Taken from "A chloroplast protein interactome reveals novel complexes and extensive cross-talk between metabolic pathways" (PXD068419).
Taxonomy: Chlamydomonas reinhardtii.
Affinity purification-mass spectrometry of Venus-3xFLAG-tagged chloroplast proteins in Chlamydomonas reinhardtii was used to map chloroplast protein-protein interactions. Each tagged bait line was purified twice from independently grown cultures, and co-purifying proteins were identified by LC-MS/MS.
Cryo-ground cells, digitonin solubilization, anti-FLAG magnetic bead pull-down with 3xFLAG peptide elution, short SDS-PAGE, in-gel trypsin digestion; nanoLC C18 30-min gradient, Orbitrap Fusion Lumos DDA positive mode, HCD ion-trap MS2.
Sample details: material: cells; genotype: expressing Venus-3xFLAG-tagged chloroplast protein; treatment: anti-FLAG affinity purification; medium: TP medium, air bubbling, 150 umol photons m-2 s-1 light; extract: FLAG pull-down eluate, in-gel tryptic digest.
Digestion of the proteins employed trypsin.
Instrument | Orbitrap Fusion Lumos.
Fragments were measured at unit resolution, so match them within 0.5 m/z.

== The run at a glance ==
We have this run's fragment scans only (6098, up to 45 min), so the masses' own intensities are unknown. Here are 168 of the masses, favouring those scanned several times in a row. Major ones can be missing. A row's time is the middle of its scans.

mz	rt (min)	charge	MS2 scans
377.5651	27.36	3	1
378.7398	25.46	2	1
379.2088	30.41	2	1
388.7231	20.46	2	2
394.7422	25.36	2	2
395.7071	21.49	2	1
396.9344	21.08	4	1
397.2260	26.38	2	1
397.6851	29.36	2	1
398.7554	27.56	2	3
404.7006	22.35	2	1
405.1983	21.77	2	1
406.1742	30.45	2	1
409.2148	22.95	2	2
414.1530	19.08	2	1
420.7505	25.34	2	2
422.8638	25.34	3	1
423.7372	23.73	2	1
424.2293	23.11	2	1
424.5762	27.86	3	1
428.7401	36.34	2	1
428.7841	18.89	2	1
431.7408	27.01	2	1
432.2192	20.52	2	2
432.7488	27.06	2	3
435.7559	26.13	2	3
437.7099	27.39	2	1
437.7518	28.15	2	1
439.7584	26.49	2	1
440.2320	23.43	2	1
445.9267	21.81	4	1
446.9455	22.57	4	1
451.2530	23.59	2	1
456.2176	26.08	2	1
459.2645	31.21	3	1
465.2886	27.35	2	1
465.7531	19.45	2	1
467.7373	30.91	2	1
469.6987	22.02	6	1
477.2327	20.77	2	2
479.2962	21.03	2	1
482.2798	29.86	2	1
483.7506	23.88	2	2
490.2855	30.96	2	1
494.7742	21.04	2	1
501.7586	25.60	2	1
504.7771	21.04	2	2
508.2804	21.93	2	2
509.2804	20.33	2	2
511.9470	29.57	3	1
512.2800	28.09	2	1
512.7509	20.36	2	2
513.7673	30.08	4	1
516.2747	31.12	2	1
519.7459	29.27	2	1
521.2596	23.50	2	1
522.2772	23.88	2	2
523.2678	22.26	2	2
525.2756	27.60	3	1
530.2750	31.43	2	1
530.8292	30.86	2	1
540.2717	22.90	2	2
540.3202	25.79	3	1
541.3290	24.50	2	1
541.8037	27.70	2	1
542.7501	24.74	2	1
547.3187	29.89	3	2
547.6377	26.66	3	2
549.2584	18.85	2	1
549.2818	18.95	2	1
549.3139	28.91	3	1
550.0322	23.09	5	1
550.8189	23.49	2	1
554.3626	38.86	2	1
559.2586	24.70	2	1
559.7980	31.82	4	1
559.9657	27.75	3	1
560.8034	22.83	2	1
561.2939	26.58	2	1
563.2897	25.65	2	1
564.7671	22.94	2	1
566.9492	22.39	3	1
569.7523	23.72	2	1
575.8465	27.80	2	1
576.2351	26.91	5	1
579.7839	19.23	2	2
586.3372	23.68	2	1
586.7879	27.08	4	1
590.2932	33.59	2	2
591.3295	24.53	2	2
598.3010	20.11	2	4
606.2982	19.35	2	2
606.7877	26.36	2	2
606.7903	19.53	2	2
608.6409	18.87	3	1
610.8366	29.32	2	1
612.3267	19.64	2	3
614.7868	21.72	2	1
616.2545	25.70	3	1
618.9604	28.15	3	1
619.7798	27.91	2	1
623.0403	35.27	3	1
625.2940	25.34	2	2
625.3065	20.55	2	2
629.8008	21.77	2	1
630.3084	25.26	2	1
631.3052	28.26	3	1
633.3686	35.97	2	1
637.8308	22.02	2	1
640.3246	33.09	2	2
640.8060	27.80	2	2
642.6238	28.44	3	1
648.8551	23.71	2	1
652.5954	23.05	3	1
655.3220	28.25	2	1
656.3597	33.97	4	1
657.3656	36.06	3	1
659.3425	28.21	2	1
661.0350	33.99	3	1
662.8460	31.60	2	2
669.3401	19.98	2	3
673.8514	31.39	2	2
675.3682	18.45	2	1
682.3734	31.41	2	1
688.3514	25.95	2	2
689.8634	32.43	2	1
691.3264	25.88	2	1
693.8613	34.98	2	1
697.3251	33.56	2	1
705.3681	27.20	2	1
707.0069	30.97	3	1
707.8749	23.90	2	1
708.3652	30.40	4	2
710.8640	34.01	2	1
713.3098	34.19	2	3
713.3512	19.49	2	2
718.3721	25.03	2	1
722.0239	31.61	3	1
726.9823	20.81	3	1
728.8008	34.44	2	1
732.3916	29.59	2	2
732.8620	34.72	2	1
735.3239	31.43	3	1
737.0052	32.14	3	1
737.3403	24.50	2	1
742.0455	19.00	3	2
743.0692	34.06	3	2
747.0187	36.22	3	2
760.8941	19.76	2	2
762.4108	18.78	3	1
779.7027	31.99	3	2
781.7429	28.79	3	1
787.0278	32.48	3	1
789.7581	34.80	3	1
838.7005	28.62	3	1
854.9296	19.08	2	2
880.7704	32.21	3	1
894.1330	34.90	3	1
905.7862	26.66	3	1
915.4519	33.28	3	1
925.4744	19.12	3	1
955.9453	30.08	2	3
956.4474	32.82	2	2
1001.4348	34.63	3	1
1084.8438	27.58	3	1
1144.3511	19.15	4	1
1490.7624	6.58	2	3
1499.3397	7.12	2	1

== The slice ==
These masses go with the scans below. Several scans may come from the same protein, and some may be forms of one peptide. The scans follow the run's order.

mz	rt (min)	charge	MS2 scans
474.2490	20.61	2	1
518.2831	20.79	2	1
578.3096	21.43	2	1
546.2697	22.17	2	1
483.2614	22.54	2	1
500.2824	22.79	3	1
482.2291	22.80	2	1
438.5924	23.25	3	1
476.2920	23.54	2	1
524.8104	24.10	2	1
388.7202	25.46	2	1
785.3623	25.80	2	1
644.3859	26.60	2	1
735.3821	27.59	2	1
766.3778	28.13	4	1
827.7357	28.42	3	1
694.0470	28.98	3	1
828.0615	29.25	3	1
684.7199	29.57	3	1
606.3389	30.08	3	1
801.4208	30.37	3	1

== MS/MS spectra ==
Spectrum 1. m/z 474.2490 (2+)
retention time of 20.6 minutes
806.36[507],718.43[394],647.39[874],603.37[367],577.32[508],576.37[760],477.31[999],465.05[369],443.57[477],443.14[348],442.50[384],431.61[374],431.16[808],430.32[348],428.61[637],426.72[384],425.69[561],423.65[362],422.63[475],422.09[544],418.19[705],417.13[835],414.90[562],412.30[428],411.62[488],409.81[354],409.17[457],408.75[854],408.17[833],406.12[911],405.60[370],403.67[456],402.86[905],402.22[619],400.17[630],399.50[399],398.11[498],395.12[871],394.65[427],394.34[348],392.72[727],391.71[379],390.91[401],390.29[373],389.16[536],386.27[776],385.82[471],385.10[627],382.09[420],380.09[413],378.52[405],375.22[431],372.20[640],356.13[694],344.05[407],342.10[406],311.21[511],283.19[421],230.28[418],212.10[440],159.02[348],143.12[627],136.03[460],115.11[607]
Assigned peaks:
- 115.11: a2
- 143.12: b2
- 212.10: b3-H2O
- 283.19: b4-H2O
- 372.20: b5
- 477.31: y5
- 576.37: y6
- 647.39: y7
- 718.43: y8
Best candidate: AASAAVAGSSR (confidence 95%)

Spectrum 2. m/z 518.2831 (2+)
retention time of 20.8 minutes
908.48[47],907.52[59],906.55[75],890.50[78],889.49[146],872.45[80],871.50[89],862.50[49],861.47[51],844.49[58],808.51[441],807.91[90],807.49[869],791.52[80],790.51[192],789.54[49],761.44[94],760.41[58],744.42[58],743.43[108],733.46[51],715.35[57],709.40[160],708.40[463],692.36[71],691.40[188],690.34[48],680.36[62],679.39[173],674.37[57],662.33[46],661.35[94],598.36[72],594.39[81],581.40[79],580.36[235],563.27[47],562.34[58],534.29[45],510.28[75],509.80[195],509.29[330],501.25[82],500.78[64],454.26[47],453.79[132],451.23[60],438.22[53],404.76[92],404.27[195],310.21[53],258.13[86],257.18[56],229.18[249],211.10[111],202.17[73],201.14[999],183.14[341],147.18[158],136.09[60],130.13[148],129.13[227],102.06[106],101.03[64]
Assigned peaks:
- 102.06: a1
- 129.13: y1-H2O
- 136.09: immonium Y
- 147.18: y1
- 201.14: a2
- 211.10: b2-H2O
- 229.18: b2
- 257.18: y2-H2O
- 258.13: y2-NH3
- 310.21: b3-H2O
- 404.27: y6++
- 438.22: y3
- 453.79: y7++
- 509.29: prec-H2O++
- 580.36: b5-H2O
- 594.39: y4
- 598.36: b5
- 691.40: y5-NH3
- 692.36: y5-NH3 iso1
- 708.40: y5
- 709.40: y5 iso1
- 733.46: a6
- 743.43: b6-H2O
- 761.44: b6
- 790.51: y6-NH3
- 791.52: y6-NH3 iso1
- 807.49: y6
- 861.47: a7
- 871.50: b7-H2O
- 889.49: b7
- 890.50: b7 iso1
- 906.55: y7
Best candidate: EVVNRYQK (confidence 99%)

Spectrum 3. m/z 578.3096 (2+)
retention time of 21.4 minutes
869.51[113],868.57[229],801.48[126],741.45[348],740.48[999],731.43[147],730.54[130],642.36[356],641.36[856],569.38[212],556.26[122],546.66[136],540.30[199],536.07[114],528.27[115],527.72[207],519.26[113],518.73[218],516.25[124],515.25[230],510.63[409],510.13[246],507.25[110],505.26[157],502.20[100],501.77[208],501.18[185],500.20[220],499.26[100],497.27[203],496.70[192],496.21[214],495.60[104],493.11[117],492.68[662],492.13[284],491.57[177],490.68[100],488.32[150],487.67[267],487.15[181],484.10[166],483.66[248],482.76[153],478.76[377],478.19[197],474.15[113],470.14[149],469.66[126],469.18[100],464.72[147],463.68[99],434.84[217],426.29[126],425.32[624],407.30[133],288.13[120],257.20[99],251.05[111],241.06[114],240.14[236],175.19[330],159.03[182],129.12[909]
Assigned peaks:
- 159.03: b2
- 175.19: y1
- 288.13: b3
- 407.30: y3-H2O
- 425.32: y3
- 426.29: y3 iso1
- 434.84: y7++
- 515.25: b5
- 540.30: y4
- 569.38: prec-H2O++
- 641.36: y5
- 642.36: y5 iso1
- 731.43: b7
- 740.48: y6
- 741.45: y6 iso1
- 868.57: y7
- 869.51: y7 iso1
Best candidate: TGEKVTDLHR (confidence 99%)

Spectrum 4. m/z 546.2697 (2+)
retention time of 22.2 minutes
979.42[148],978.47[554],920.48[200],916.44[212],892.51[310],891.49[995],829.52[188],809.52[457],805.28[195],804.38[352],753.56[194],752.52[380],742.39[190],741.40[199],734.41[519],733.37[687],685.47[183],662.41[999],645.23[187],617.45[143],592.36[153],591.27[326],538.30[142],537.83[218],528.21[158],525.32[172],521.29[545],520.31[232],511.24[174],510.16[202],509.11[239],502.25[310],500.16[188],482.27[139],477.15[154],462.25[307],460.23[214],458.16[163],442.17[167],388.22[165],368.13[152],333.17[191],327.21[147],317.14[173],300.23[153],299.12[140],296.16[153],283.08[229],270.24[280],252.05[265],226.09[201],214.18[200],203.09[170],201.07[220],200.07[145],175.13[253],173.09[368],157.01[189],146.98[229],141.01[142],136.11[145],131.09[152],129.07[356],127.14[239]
Assigned peaks:
- 173.09: a2
- 175.13: y1
- 201.07: b2
- 270.24: b3-H2O
- 296.16: y5++
- 333.17: y3
- 462.25: y4
- 591.27: y5
- 592.36: y5 iso1
- 662.41: y6
- 733.37: y7
- 741.40: b8-H2O
- 804.38: y8
- 805.28: y8 iso1
- 891.49: y9
- 892.51: y9 iso1
- 978.47: y10
- 979.42: y10 iso1
Best candidate: LSSAAAEEASR (confidence 99%)

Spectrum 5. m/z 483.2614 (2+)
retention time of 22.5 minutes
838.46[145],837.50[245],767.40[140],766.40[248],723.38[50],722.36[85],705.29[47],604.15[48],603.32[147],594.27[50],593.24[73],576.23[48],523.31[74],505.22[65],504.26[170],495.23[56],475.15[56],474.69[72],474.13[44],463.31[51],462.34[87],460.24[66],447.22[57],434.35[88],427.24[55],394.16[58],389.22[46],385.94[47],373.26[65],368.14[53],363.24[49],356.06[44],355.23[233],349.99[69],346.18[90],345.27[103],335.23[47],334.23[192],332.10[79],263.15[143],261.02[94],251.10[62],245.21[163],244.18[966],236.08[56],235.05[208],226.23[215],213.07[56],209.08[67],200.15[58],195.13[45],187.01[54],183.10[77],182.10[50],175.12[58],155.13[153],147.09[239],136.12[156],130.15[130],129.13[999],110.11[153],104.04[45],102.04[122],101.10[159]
Assigned peaks:
- 101.10: a1
- 104.04: immonium M
- 129.13: y1-H2O
- 136.12: immonium Y
- 147.09: y1
- 182.10: b2-H2O
- 183.10: b2-NH3
- 200.15: b2
- 226.23: y2-H2O
- 244.18: y2
- 345.27: b3-H2O
- 355.23: y3-H2O
- 356.06: y3-H2O iso1
- 363.24: b3
- 373.26: y3
- 462.34: b4
- 504.26: y4
- 505.22: y4 iso1
- 576.23: b5-NH3
- 593.24: b5
- 603.32: y5
- 604.15: y5 iso1
- 705.29: b6-NH3
- 722.36: b6
- 723.38: b6 iso1
- 766.40: y6
- 767.40: y6 iso1
- 837.50: y7
- 838.46: y7 iso1
Best candidate: KAYVMEPK (confidence 99%)

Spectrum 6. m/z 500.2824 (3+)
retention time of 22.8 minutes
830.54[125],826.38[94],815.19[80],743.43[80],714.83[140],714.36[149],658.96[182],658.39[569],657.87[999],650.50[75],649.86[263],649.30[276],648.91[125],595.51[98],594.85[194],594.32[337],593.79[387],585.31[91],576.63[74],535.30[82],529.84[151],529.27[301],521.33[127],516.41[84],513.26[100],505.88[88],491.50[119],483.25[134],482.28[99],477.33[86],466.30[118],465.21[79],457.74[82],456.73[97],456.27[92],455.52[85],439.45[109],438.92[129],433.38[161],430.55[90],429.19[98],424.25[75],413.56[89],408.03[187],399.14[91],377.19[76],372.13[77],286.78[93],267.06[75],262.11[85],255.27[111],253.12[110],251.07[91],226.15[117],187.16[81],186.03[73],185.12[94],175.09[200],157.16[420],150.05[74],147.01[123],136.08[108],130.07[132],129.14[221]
Assigned peaks:
- 157.16: a2 or y1-H2O
- 175.09: y1
- 185.12: b2
- 424.25: b4-H2O
- 513.26: b5
- 529.27: y9++
- 593.79: y10++
- 657.87: y11++
- 714.36: y12++
- 830.54: y7
Best candidate: ALQEAREEGKLVR (confidence 95%)

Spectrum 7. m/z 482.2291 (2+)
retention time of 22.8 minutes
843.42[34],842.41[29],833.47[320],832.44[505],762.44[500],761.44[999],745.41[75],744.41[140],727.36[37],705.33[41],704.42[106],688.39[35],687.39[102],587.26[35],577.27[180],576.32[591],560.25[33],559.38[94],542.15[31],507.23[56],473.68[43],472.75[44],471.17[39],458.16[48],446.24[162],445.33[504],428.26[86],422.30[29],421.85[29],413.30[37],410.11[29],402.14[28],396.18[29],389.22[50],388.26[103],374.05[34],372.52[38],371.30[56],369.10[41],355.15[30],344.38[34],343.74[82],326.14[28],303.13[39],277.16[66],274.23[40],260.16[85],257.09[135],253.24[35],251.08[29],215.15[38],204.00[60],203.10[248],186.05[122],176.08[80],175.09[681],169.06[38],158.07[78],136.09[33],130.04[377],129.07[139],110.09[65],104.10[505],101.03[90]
Assigned peaks:
- 175.09: a2 or y1
- 203.10: b2
- 260.16: b3
- 274.23: y2
- 388.26: y3 or b4
- 428.26: y4-NH3
- 445.33: y4
- 446.24: y4 iso1
- 559.38: y5-NH3 or b6-NH3
- 576.32: y5
- 577.27: y5 iso1
- 687.39: y6-NH3
- 688.39: y6-NH3 iso1
- 704.42: y6
- 705.33: y6 iso1
- 744.41: y7-NH3
- 745.41: y7-NH3 iso1
- 761.44: y7
- 762.44: y7 iso1
- 832.44: y8
- 833.47: y8 iso1
Best candidate: MAGQMGNVR (confidence 99%)

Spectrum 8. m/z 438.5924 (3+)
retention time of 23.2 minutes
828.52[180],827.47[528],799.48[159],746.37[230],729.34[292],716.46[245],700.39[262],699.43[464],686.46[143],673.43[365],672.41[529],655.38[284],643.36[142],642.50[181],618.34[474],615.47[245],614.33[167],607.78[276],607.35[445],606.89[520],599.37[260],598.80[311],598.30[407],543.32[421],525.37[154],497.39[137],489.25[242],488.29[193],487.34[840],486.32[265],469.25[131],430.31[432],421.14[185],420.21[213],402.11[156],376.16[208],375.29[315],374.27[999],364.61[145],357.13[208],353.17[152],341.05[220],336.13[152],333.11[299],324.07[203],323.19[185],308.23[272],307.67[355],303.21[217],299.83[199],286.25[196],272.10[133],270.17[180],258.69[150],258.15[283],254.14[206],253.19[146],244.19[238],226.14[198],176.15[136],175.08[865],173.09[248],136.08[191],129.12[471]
Assigned peaks:
- 175.08: y1
- 244.19: y4++
- 286.25: y2-NH3
- 303.21: y2
- 308.23: y5++
- 374.27: y3
- 375.29: y3 iso1
- 430.31: b4
- 487.34: y4
- 488.29: y4 iso1
- 543.32: b5
- 606.89: y11++
- 615.47: y5
- 672.41: y6
- 699.43: b7
- 700.39: b7 iso1
- 827.47: b8
- 828.52: b8 iso1
Best candidate: TGDRLVGQIAKR (confidence 99%)

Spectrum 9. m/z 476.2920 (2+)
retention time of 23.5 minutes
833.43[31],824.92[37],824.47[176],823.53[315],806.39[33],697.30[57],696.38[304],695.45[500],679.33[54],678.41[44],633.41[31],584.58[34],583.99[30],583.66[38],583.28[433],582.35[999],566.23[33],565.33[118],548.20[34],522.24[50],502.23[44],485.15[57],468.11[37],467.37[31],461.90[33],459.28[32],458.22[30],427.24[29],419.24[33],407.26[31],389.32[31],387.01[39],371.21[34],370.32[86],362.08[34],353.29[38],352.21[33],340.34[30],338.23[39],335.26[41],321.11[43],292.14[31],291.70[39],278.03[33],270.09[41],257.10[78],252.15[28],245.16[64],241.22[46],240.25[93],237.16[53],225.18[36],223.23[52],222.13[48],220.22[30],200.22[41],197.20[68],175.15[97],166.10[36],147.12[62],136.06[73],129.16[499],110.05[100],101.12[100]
Assigned peaks:
- 101.12: a1
- 136.06: immonium Y
- 175.15: y1
- 240.25: b2-NH3
- 338.23: y2
- 352.21: b3-H2O
- 353.29: b3-NH3
- 370.32: b3
- 565.33: y4-NH3
- 566.23: y4-NH3 iso1
- 582.35: y4
- 583.28: y4 iso1
- 678.41: y5-NH3
- 695.45: y5
- 823.53: y6
- 824.47: y6 iso1
Best candidate: KKLPFYR (confidence 99%)

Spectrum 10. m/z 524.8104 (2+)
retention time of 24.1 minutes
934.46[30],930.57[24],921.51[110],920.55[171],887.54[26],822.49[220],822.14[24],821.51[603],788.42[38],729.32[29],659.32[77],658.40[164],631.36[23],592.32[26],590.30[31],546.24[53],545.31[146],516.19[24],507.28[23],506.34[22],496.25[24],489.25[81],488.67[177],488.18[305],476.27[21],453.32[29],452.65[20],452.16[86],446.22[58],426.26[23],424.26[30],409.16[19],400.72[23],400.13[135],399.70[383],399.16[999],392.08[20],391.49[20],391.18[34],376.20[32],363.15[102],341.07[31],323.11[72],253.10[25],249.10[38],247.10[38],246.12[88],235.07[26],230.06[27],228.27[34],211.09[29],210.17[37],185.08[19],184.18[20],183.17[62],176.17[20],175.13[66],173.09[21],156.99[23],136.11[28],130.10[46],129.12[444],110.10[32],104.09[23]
Assigned peaks:
- 136.11: immonium Y
- 175.13: y1
- 210.17: b2-H2O
- 228.27: b2
- 246.12: y2
- 363.15: a3
- 391.18: b3
- 446.22: y4
- 545.31: y5
- 546.24: y5 iso1
- 658.40: y6
- 659.32: y6 iso1
- 821.51: y7
- 920.55: y8
- 921.51: y8 iso1
Best candidate: KVYIVAEAR (confidence 99%)

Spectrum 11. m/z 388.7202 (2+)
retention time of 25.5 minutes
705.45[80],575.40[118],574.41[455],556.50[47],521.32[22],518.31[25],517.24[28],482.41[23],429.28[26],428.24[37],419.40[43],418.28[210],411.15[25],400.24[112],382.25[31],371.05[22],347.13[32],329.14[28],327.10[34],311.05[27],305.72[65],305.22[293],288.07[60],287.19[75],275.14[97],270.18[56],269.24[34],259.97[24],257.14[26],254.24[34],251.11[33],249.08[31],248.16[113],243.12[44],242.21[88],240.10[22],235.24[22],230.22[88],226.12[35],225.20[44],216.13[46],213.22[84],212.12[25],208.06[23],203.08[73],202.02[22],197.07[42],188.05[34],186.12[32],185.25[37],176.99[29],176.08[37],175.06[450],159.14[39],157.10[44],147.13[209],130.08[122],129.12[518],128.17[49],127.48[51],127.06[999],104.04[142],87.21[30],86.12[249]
Assigned peaks:
- 86.12: immonium L/I
- 104.04: immonium M
- 129.12: y1-H2O
- 147.13: y1
- 175.06: a2
- 203.08: b2
- 230.22: y2-H2O
- 242.21: b3-H2O
- 248.16: y2
- 287.19: y3-H2O
- 305.22: y3
- 400.24: y4-H2O
- 418.28: y4
- 419.40: y4 iso1
- 574.41: y6
- 575.40: y6 iso1
- 705.45: y7
Best candidate: AMGVLGTK (confidence 99%)

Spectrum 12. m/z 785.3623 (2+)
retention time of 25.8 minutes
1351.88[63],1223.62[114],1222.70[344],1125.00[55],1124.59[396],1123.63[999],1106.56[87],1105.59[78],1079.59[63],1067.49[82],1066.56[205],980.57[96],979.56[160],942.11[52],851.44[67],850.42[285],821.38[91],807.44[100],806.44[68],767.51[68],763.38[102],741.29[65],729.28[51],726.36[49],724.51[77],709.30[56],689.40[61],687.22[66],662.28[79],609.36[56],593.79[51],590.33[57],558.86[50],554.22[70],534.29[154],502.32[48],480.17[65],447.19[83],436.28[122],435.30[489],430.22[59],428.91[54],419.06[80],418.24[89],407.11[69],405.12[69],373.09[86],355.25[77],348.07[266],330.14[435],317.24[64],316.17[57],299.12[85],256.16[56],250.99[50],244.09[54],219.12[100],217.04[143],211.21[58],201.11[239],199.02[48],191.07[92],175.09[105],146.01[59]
Assigned peaks:
- 175.09: y1
- 191.07: a2
- 201.11: b2-H2O
- 219.12: b2
- 330.14: b3-H2O
- 348.07: b3
- 418.24: y3-NH3
- 435.30: y3
- 436.28: y3 iso1
- 447.19: b4
- 534.29: y4
- 662.28: y5
- 763.38: y6
- 807.44: b8
- 850.42: y7
- 851.44: y7 iso1
- 979.56: y8
- 980.57: y8 iso1
- 1066.56: y9
- 1067.49: y9 iso1
- 1105.59: y10-H2O
- 1106.56: y10-NH3
- 1123.63: y10
- 1124.59: y10 iso1
- 1222.70: y11
- 1223.62: y11 iso1
- 1351.88: y12
Best candidate: MSEVGSESTQVPYR (confidence 99%)

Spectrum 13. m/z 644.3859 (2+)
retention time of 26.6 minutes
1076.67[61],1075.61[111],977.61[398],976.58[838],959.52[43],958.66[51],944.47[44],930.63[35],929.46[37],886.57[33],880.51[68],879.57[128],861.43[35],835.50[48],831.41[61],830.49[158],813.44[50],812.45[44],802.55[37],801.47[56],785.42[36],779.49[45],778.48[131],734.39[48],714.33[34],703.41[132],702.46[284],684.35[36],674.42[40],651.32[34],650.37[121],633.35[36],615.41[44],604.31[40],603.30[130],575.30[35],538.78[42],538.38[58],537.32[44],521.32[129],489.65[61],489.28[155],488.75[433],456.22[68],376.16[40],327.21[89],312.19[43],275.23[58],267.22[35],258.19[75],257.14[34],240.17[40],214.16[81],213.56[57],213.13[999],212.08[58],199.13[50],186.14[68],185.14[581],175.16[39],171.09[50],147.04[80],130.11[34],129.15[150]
Assigned peaks:
- 129.15: y1-H2O
- 147.04: y1
- 185.14: a2
- 213.13: b2
- 257.14: y2-H2O
- 258.19: y2-NH3
- 275.23: y2
- 312.19: b3
- 488.75: y8++
- 521.32: y4
- 538.38: y9++
- 633.35: y5-NH3
- 650.37: y5
- 651.32: y5 iso1
- 778.48: y6
- 779.49: y6 iso1
- 861.43: y7-H2O
- 879.57: y7
- 880.51: y7 iso1
- 886.57: a8
- 976.58: y8
- 977.61: y8 iso1
- 1075.61: y9
- 1076.67: y9 iso1
Best candidate: VLVPTKEFVQK (confidence 99%)

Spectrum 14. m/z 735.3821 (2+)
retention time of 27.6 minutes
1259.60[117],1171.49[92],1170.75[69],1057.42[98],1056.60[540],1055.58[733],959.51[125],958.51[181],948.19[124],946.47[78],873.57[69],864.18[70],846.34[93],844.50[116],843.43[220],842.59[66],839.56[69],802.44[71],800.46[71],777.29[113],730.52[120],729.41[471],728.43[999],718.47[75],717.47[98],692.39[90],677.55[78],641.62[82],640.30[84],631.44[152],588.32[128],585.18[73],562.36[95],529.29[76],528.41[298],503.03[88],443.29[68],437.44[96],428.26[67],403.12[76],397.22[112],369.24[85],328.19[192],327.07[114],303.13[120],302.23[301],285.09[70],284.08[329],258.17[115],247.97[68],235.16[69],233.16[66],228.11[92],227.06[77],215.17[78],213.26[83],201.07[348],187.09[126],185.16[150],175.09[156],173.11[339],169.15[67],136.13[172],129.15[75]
Assigned peaks:
- 173.11: a2
- 175.09: y1
- 201.07: b2
- 284.08: b3-H2O
- 302.23: b3
- 397.22: b4-H2O
- 528.41: y10++
- 631.44: y6
- 728.43: y7
- 729.41: y7 iso1
- 839.56: b8
- 843.43: y8
- 844.50: y8 iso1
- 958.51: y9
- 959.51: y9 iso1
- 1055.58: y10
- 1056.60: y10 iso1
Best candidate: TVTLPDDPTGAVQR (confidence 99%)

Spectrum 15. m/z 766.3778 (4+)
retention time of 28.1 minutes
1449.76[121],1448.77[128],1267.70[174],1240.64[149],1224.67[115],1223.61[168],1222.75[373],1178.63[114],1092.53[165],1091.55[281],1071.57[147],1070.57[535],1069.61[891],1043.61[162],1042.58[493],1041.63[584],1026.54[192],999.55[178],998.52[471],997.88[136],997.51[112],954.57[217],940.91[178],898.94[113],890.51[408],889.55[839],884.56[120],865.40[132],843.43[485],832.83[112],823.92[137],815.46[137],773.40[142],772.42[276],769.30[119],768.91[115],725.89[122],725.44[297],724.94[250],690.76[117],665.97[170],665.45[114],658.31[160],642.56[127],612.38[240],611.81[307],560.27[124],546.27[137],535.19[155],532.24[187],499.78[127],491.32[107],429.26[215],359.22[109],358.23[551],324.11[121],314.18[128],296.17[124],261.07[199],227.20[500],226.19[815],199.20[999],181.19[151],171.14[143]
Assigned peaks:
- 199.20: a2
- 261.07: y2
- 296.17: b3-H2O
- 314.18: b3
- 358.23: y3
- 359.22: y3 iso1
- 429.26: y4
- 499.78: b9++
- 611.81: y11++
- 665.45: y18+++
- 724.94: y13++
- 823.92: y15-H2O++
- 832.83: y15++
- 884.56: b8
- 889.55: y8
- 890.51: y8 iso1
- 997.88: y18++
- 998.52: b9
- 999.55: b9 iso1
- 1026.54: y9
- 1041.63: a10
- 1069.61: b10
- 1070.57: b10 iso1
- 1222.75: y11
- 1223.61: y11 iso1
- 1267.70: b12
- 1448.77: y13
- 1449.76: y13 iso1
Best candidate: LLSVERDANAPTMESPEPVHPSFEAPKN (confidence 99%)

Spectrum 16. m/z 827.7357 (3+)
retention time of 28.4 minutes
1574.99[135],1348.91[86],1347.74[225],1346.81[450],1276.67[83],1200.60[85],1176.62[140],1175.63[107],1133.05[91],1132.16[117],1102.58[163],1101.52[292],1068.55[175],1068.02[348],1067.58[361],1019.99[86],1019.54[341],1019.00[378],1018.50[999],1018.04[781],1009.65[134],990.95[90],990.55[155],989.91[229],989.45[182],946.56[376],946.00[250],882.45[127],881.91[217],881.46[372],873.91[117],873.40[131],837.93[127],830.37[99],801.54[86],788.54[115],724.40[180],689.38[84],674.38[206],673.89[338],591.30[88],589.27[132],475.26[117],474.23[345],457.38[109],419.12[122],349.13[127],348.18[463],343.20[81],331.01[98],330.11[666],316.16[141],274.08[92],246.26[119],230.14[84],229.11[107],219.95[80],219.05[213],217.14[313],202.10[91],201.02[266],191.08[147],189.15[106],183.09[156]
Compared with scan 12, the neutral mass is about 911.48 Da heavier. The peaks in common include scan 12's b2 and b3. Moved by the same mass: scan 12's y3 to 1346.81 (y12 here).
Assigned peaks:
- 191.08: a2
- 201.02: b2-H2O
- 219.05: b2
- 229.11: y2-NH3
- 246.26: y2
- 330.11: b3-H2O
- 343.20: y3-NH3
- 348.18: b3
- 419.12: a4
- 474.23: y5
- 475.26: y5 iso1
- 589.27: y6
- 591.30: b6
- 673.89: y12++
- 689.38: b13-H2O++
- 837.93: y15++
- 881.46: y16++
- 946.00: y17++
- 989.91: y18++
- 1018.04: y19++
- 1067.58: y20++
- 1132.16: y21++
- 1175.63: y22++
- 1346.81: y12
- 1347.74: y12 iso1
Best candidate: MSEVGSESTQVPYRVIEDGGNVK (confidence 99%)

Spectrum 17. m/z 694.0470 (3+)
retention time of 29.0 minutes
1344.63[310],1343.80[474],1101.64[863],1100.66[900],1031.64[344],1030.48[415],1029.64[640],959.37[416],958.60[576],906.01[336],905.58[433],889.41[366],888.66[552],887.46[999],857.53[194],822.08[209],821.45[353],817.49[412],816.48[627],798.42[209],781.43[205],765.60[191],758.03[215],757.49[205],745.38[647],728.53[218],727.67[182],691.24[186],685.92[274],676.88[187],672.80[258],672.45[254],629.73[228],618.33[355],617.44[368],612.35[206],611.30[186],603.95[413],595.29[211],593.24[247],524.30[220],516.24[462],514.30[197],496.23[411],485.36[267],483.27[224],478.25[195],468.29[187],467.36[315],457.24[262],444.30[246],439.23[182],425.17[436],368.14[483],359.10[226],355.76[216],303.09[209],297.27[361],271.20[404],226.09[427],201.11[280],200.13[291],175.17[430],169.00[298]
Assigned peaks:
- 175.17: y1
- 271.20: b4
- 368.14: b5
- 439.23: b6
- 444.30: y9++
- 478.25: b7-H2O
- 496.23: b7
- 516.24: y5
- 617.44: y6
- 672.80: y15++
- 728.53: y7-NH3
- 745.38: y7
- 757.49: y17++
- 798.42: y8-H2O
- 816.48: y8
- 817.49: y8 iso1
- 821.45: y19++
- 887.46: y9
- 888.66: y9 iso1
- 889.41: b23++
- 905.58: y21++
- 958.60: y10
- 1029.64: y11
- 1030.48: y11 iso1
- 1100.66: y12
- 1343.80: y15
- 1344.63: y15 iso1
Best candidate: AAAGPAGAAVSGVAAAAAQTAAAKR (confidence 99%)

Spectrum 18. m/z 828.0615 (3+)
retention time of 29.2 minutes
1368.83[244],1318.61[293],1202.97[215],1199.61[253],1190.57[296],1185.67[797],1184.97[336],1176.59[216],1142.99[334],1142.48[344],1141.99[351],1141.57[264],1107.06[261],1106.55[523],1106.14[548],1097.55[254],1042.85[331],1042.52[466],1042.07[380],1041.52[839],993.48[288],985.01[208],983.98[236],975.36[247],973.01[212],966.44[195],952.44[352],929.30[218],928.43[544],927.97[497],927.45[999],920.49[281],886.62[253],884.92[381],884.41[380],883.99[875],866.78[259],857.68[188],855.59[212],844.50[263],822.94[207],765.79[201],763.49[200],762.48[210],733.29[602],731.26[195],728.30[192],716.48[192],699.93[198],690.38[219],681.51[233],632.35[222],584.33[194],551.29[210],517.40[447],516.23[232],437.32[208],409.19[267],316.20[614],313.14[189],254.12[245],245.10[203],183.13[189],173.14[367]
Assigned peaks:
- 173.14: a2
- 183.13: b2-H2O
- 245.10: y2-NH3
- 254.12: b3-H2O
- 516.23: b5
- 517.40: y5
- 632.35: y6
- 699.93: b14-H2O++
- 716.48: b7
- 728.30: b15-H2O++
- 733.29: y7
- 762.48: y14++
- 844.50: b9
- 855.59: y16++
- 883.99: y17++
- 927.45: y18++
- 1041.52: y20++
- 1106.14: y21++
- 1141.99: y22++
- 1184.97: y23++
Best candidate: LSAEDLSGADRSDVGFETDAAISR (confidence 99%)

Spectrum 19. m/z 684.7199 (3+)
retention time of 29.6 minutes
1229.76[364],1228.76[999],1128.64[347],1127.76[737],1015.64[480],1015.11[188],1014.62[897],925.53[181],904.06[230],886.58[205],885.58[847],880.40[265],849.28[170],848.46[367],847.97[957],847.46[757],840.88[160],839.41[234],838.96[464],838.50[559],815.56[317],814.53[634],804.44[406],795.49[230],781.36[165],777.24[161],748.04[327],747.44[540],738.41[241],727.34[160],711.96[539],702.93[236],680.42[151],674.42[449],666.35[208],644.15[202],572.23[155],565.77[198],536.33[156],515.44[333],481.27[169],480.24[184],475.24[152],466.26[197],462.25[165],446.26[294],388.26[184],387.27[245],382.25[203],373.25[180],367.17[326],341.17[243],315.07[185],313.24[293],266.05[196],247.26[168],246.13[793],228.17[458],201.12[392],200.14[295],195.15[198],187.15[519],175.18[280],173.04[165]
Assigned peaks:
- 175.18: y1
- 228.17: b3-H2O
- 246.13: b3
- 341.17: b4-H2O
- 387.27: y3
- 446.26: b5
- 475.24: y13+++
- 515.44: y4
- 702.93: y13-H2O++
- 711.96: y13++
- 738.41: y14-H2O++
- 747.44: y14++
- 804.44: y15++
- 814.53: y7
- 815.56: y7 iso1
- 847.97: y16++
- 885.58: y8
- 886.58: y8 iso1
- 904.06: y17++
- 925.53: b10
- 1014.62: y9
- 1127.76: y10
- 1128.64: y10 iso1
- 1228.76: y11
- 1229.76: y11 iso1
Best candidate: SGTLSLAGHTIEAGEIKVLR (confidence 99%)

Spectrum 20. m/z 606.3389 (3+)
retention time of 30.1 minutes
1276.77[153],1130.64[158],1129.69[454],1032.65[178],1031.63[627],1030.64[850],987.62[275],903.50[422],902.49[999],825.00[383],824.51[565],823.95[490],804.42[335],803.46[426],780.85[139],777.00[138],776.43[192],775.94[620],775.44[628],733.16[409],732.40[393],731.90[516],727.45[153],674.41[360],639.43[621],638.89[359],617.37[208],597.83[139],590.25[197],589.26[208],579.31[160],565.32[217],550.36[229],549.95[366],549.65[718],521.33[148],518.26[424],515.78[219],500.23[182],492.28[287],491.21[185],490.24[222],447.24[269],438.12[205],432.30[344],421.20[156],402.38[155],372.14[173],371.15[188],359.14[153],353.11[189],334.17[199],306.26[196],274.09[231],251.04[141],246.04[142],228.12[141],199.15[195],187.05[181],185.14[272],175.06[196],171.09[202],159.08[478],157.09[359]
Assigned peaks:
- 157.09: y1-H2O
- 159.08: immonium W
- 171.09: b2
- 175.06: y1
- 402.38: y6++
- 432.30: y3
- 515.78: y8++
- 549.65: y13+++
- 565.32: y9++
- 638.89: y10++
- 674.41: y5
- 731.90: y11++
- 775.44: y12++
- 803.46: y6
- 823.95: y13++
- 902.49: y7
- 903.50: y7 iso1
- 1030.64: y8
- 1031.63: y8 iso1
- 1129.69: y9
- 1130.64: y9 iso1
- 1276.77: y10
Best candidate: AVPSWFVKVEEIKER (confidence 99%)

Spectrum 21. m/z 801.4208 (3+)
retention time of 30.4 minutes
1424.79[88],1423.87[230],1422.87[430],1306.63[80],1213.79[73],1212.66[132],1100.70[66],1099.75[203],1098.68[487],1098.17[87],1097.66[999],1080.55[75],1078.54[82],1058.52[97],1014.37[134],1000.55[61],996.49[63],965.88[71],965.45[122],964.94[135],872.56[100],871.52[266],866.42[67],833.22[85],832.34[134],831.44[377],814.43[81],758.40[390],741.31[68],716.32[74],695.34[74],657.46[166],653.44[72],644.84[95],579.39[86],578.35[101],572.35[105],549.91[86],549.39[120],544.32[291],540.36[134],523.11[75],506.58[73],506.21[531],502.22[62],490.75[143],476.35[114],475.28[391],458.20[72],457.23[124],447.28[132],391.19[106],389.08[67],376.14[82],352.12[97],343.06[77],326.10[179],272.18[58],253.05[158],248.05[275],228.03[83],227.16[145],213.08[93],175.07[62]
Assigned peaks:
- 175.07: y1
- 248.05: b2
- 376.14: b3
- 447.28: a4
- 457.23: b4-H2O
- 475.28: b4
- 476.35: b4 iso1
- 490.75: b9++
- 544.32: y4
- 549.39: y9++ or b15+++
- 572.35: b5
- 653.44: b12++
- 657.46: y5
- 758.40: y6
- 871.52: y7
- 872.56: y7 iso1
- 964.94: y17++
- 1000.55: y8
- 1014.37: y18++
- 1078.54: y19++
- 1080.55: y9-NH3
- 1097.66: y9
- 1212.66: y10
- 1213.79: y10 iso1
- 1422.87: y12
- 1423.87: y12 iso1
Best candidate: SC(cam)KVPGVHDPLDPELTILQQR (confidence 99%)

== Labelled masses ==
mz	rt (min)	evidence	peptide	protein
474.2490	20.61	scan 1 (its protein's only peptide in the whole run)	AASAAVAGSSR	isoamylase (A0A2K3DVZ8) (rests on one peptide)
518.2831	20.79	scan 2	EVVNRYQK	isoleucine--tRNA ligase (A8J9F3)
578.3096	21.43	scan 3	TGEKVTDLHR	isoleucine--tRNA ligase (A8J9F3)
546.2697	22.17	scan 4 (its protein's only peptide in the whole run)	LSSAAAEEASR	pullulanase (A0A2K3D8D2) (rests on one peptide)
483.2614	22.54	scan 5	KAYVMEPK	30S ribosomal protein S16, chloroplastic (A8JDN8)
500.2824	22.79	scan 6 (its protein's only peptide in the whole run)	ALQEAREEGKLVR	Aminotransferase class I/classII large domain-containing protein (A8HZZ4) (rests on one peptide)
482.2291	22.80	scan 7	MAGQMGNVR	Large ribosomal subunit protein uL3c (A8JE35)
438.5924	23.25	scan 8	TGDRLVGQIAKR	Uncharacterized protein (A8HYV3)
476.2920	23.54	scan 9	KKLPFYR	30S ribosomal protein S16, chloroplastic (A8JDN8)
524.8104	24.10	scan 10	KVYIVAEAR	isoleucine--tRNA ligase (A8J9F3)
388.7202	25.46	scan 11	AMGVLGTK	Large ribosomal subunit protein uL3c (A8JE35)
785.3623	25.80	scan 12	MSEVGSESTQVPYR	Uncharacterized protein (A8HYV3)
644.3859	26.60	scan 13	VLVPTKEFVQK	isocitrate lyase (A8J244)
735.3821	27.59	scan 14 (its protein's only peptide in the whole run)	TVTLPDDPTGAVQR	DNA-directed RNA polymerase subunit beta (A0A2K3E045) (rests on one peptide)
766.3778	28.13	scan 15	LLSVERDANAPTMESPEPVHPSFEAPKN	Pmp1
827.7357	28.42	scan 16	MSEVGSESTQVPYRVIEDGGNVK	Uncharacterized protein (A8HYV3)
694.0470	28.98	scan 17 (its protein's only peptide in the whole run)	AAAGPAGAAVSGVAAAAAQTAAAKR	Uncharacterized protein (A0A2K3CZA9) (rests on one peptide)
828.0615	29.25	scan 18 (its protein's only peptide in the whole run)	LSAEDLSGADRSDVGFETDAAISR	LsmAD domain-containing protein (A0A2K3E8H7) (rests on one peptide)
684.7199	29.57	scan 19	SGTLSLAGHTIEAGEIKVLR	isoleucine--tRNA ligase (A8J9F3)
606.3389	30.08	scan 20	AVPSWFVKVEEIKER	isoleucine--tRNA ligase (A8J9F3)
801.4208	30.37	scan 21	SC(cam)KVPGVHDPLDPELTILQQR	Pmp1

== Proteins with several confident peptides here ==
- Scans 2, 3, 10, 19 and 20: 5 peptides of isoleucine--tRNA ligase (CHLRE_16g651750v5, A8J9F3). These scans cover residues 258-266, 434-448, 514-523, 950-969 and 1010-1017 of its 1177 residues.
- Scans 5 and 9: 2 peptides of 30S ribosomal protein S16, chloroplastic (CHLRE_12g494450v5, A8JDN8). These scans cover residues 47-53 and 108-115 of its 128 residues.
- Scans 7 and 11: 2 peptides of Large ribosomal subunit protein uL3c (CHLRE_48g761197v5, A8JE35). These scans cover residues 43-50 and 207-215 of its 259 residues.
- Scans 8, 12 and 16: 3 peptides of Uncharacterized protein (CHLRE_06g250100v5, A8HYV3). These scans cover residues 84-95 and 116-138 of its 679 residues.
- Scans 15 and 21: 2 peptides of LciB (Pmp1, Q0ZAI6). These scans cover residues 222-242 and 421-448 of its 448 residues.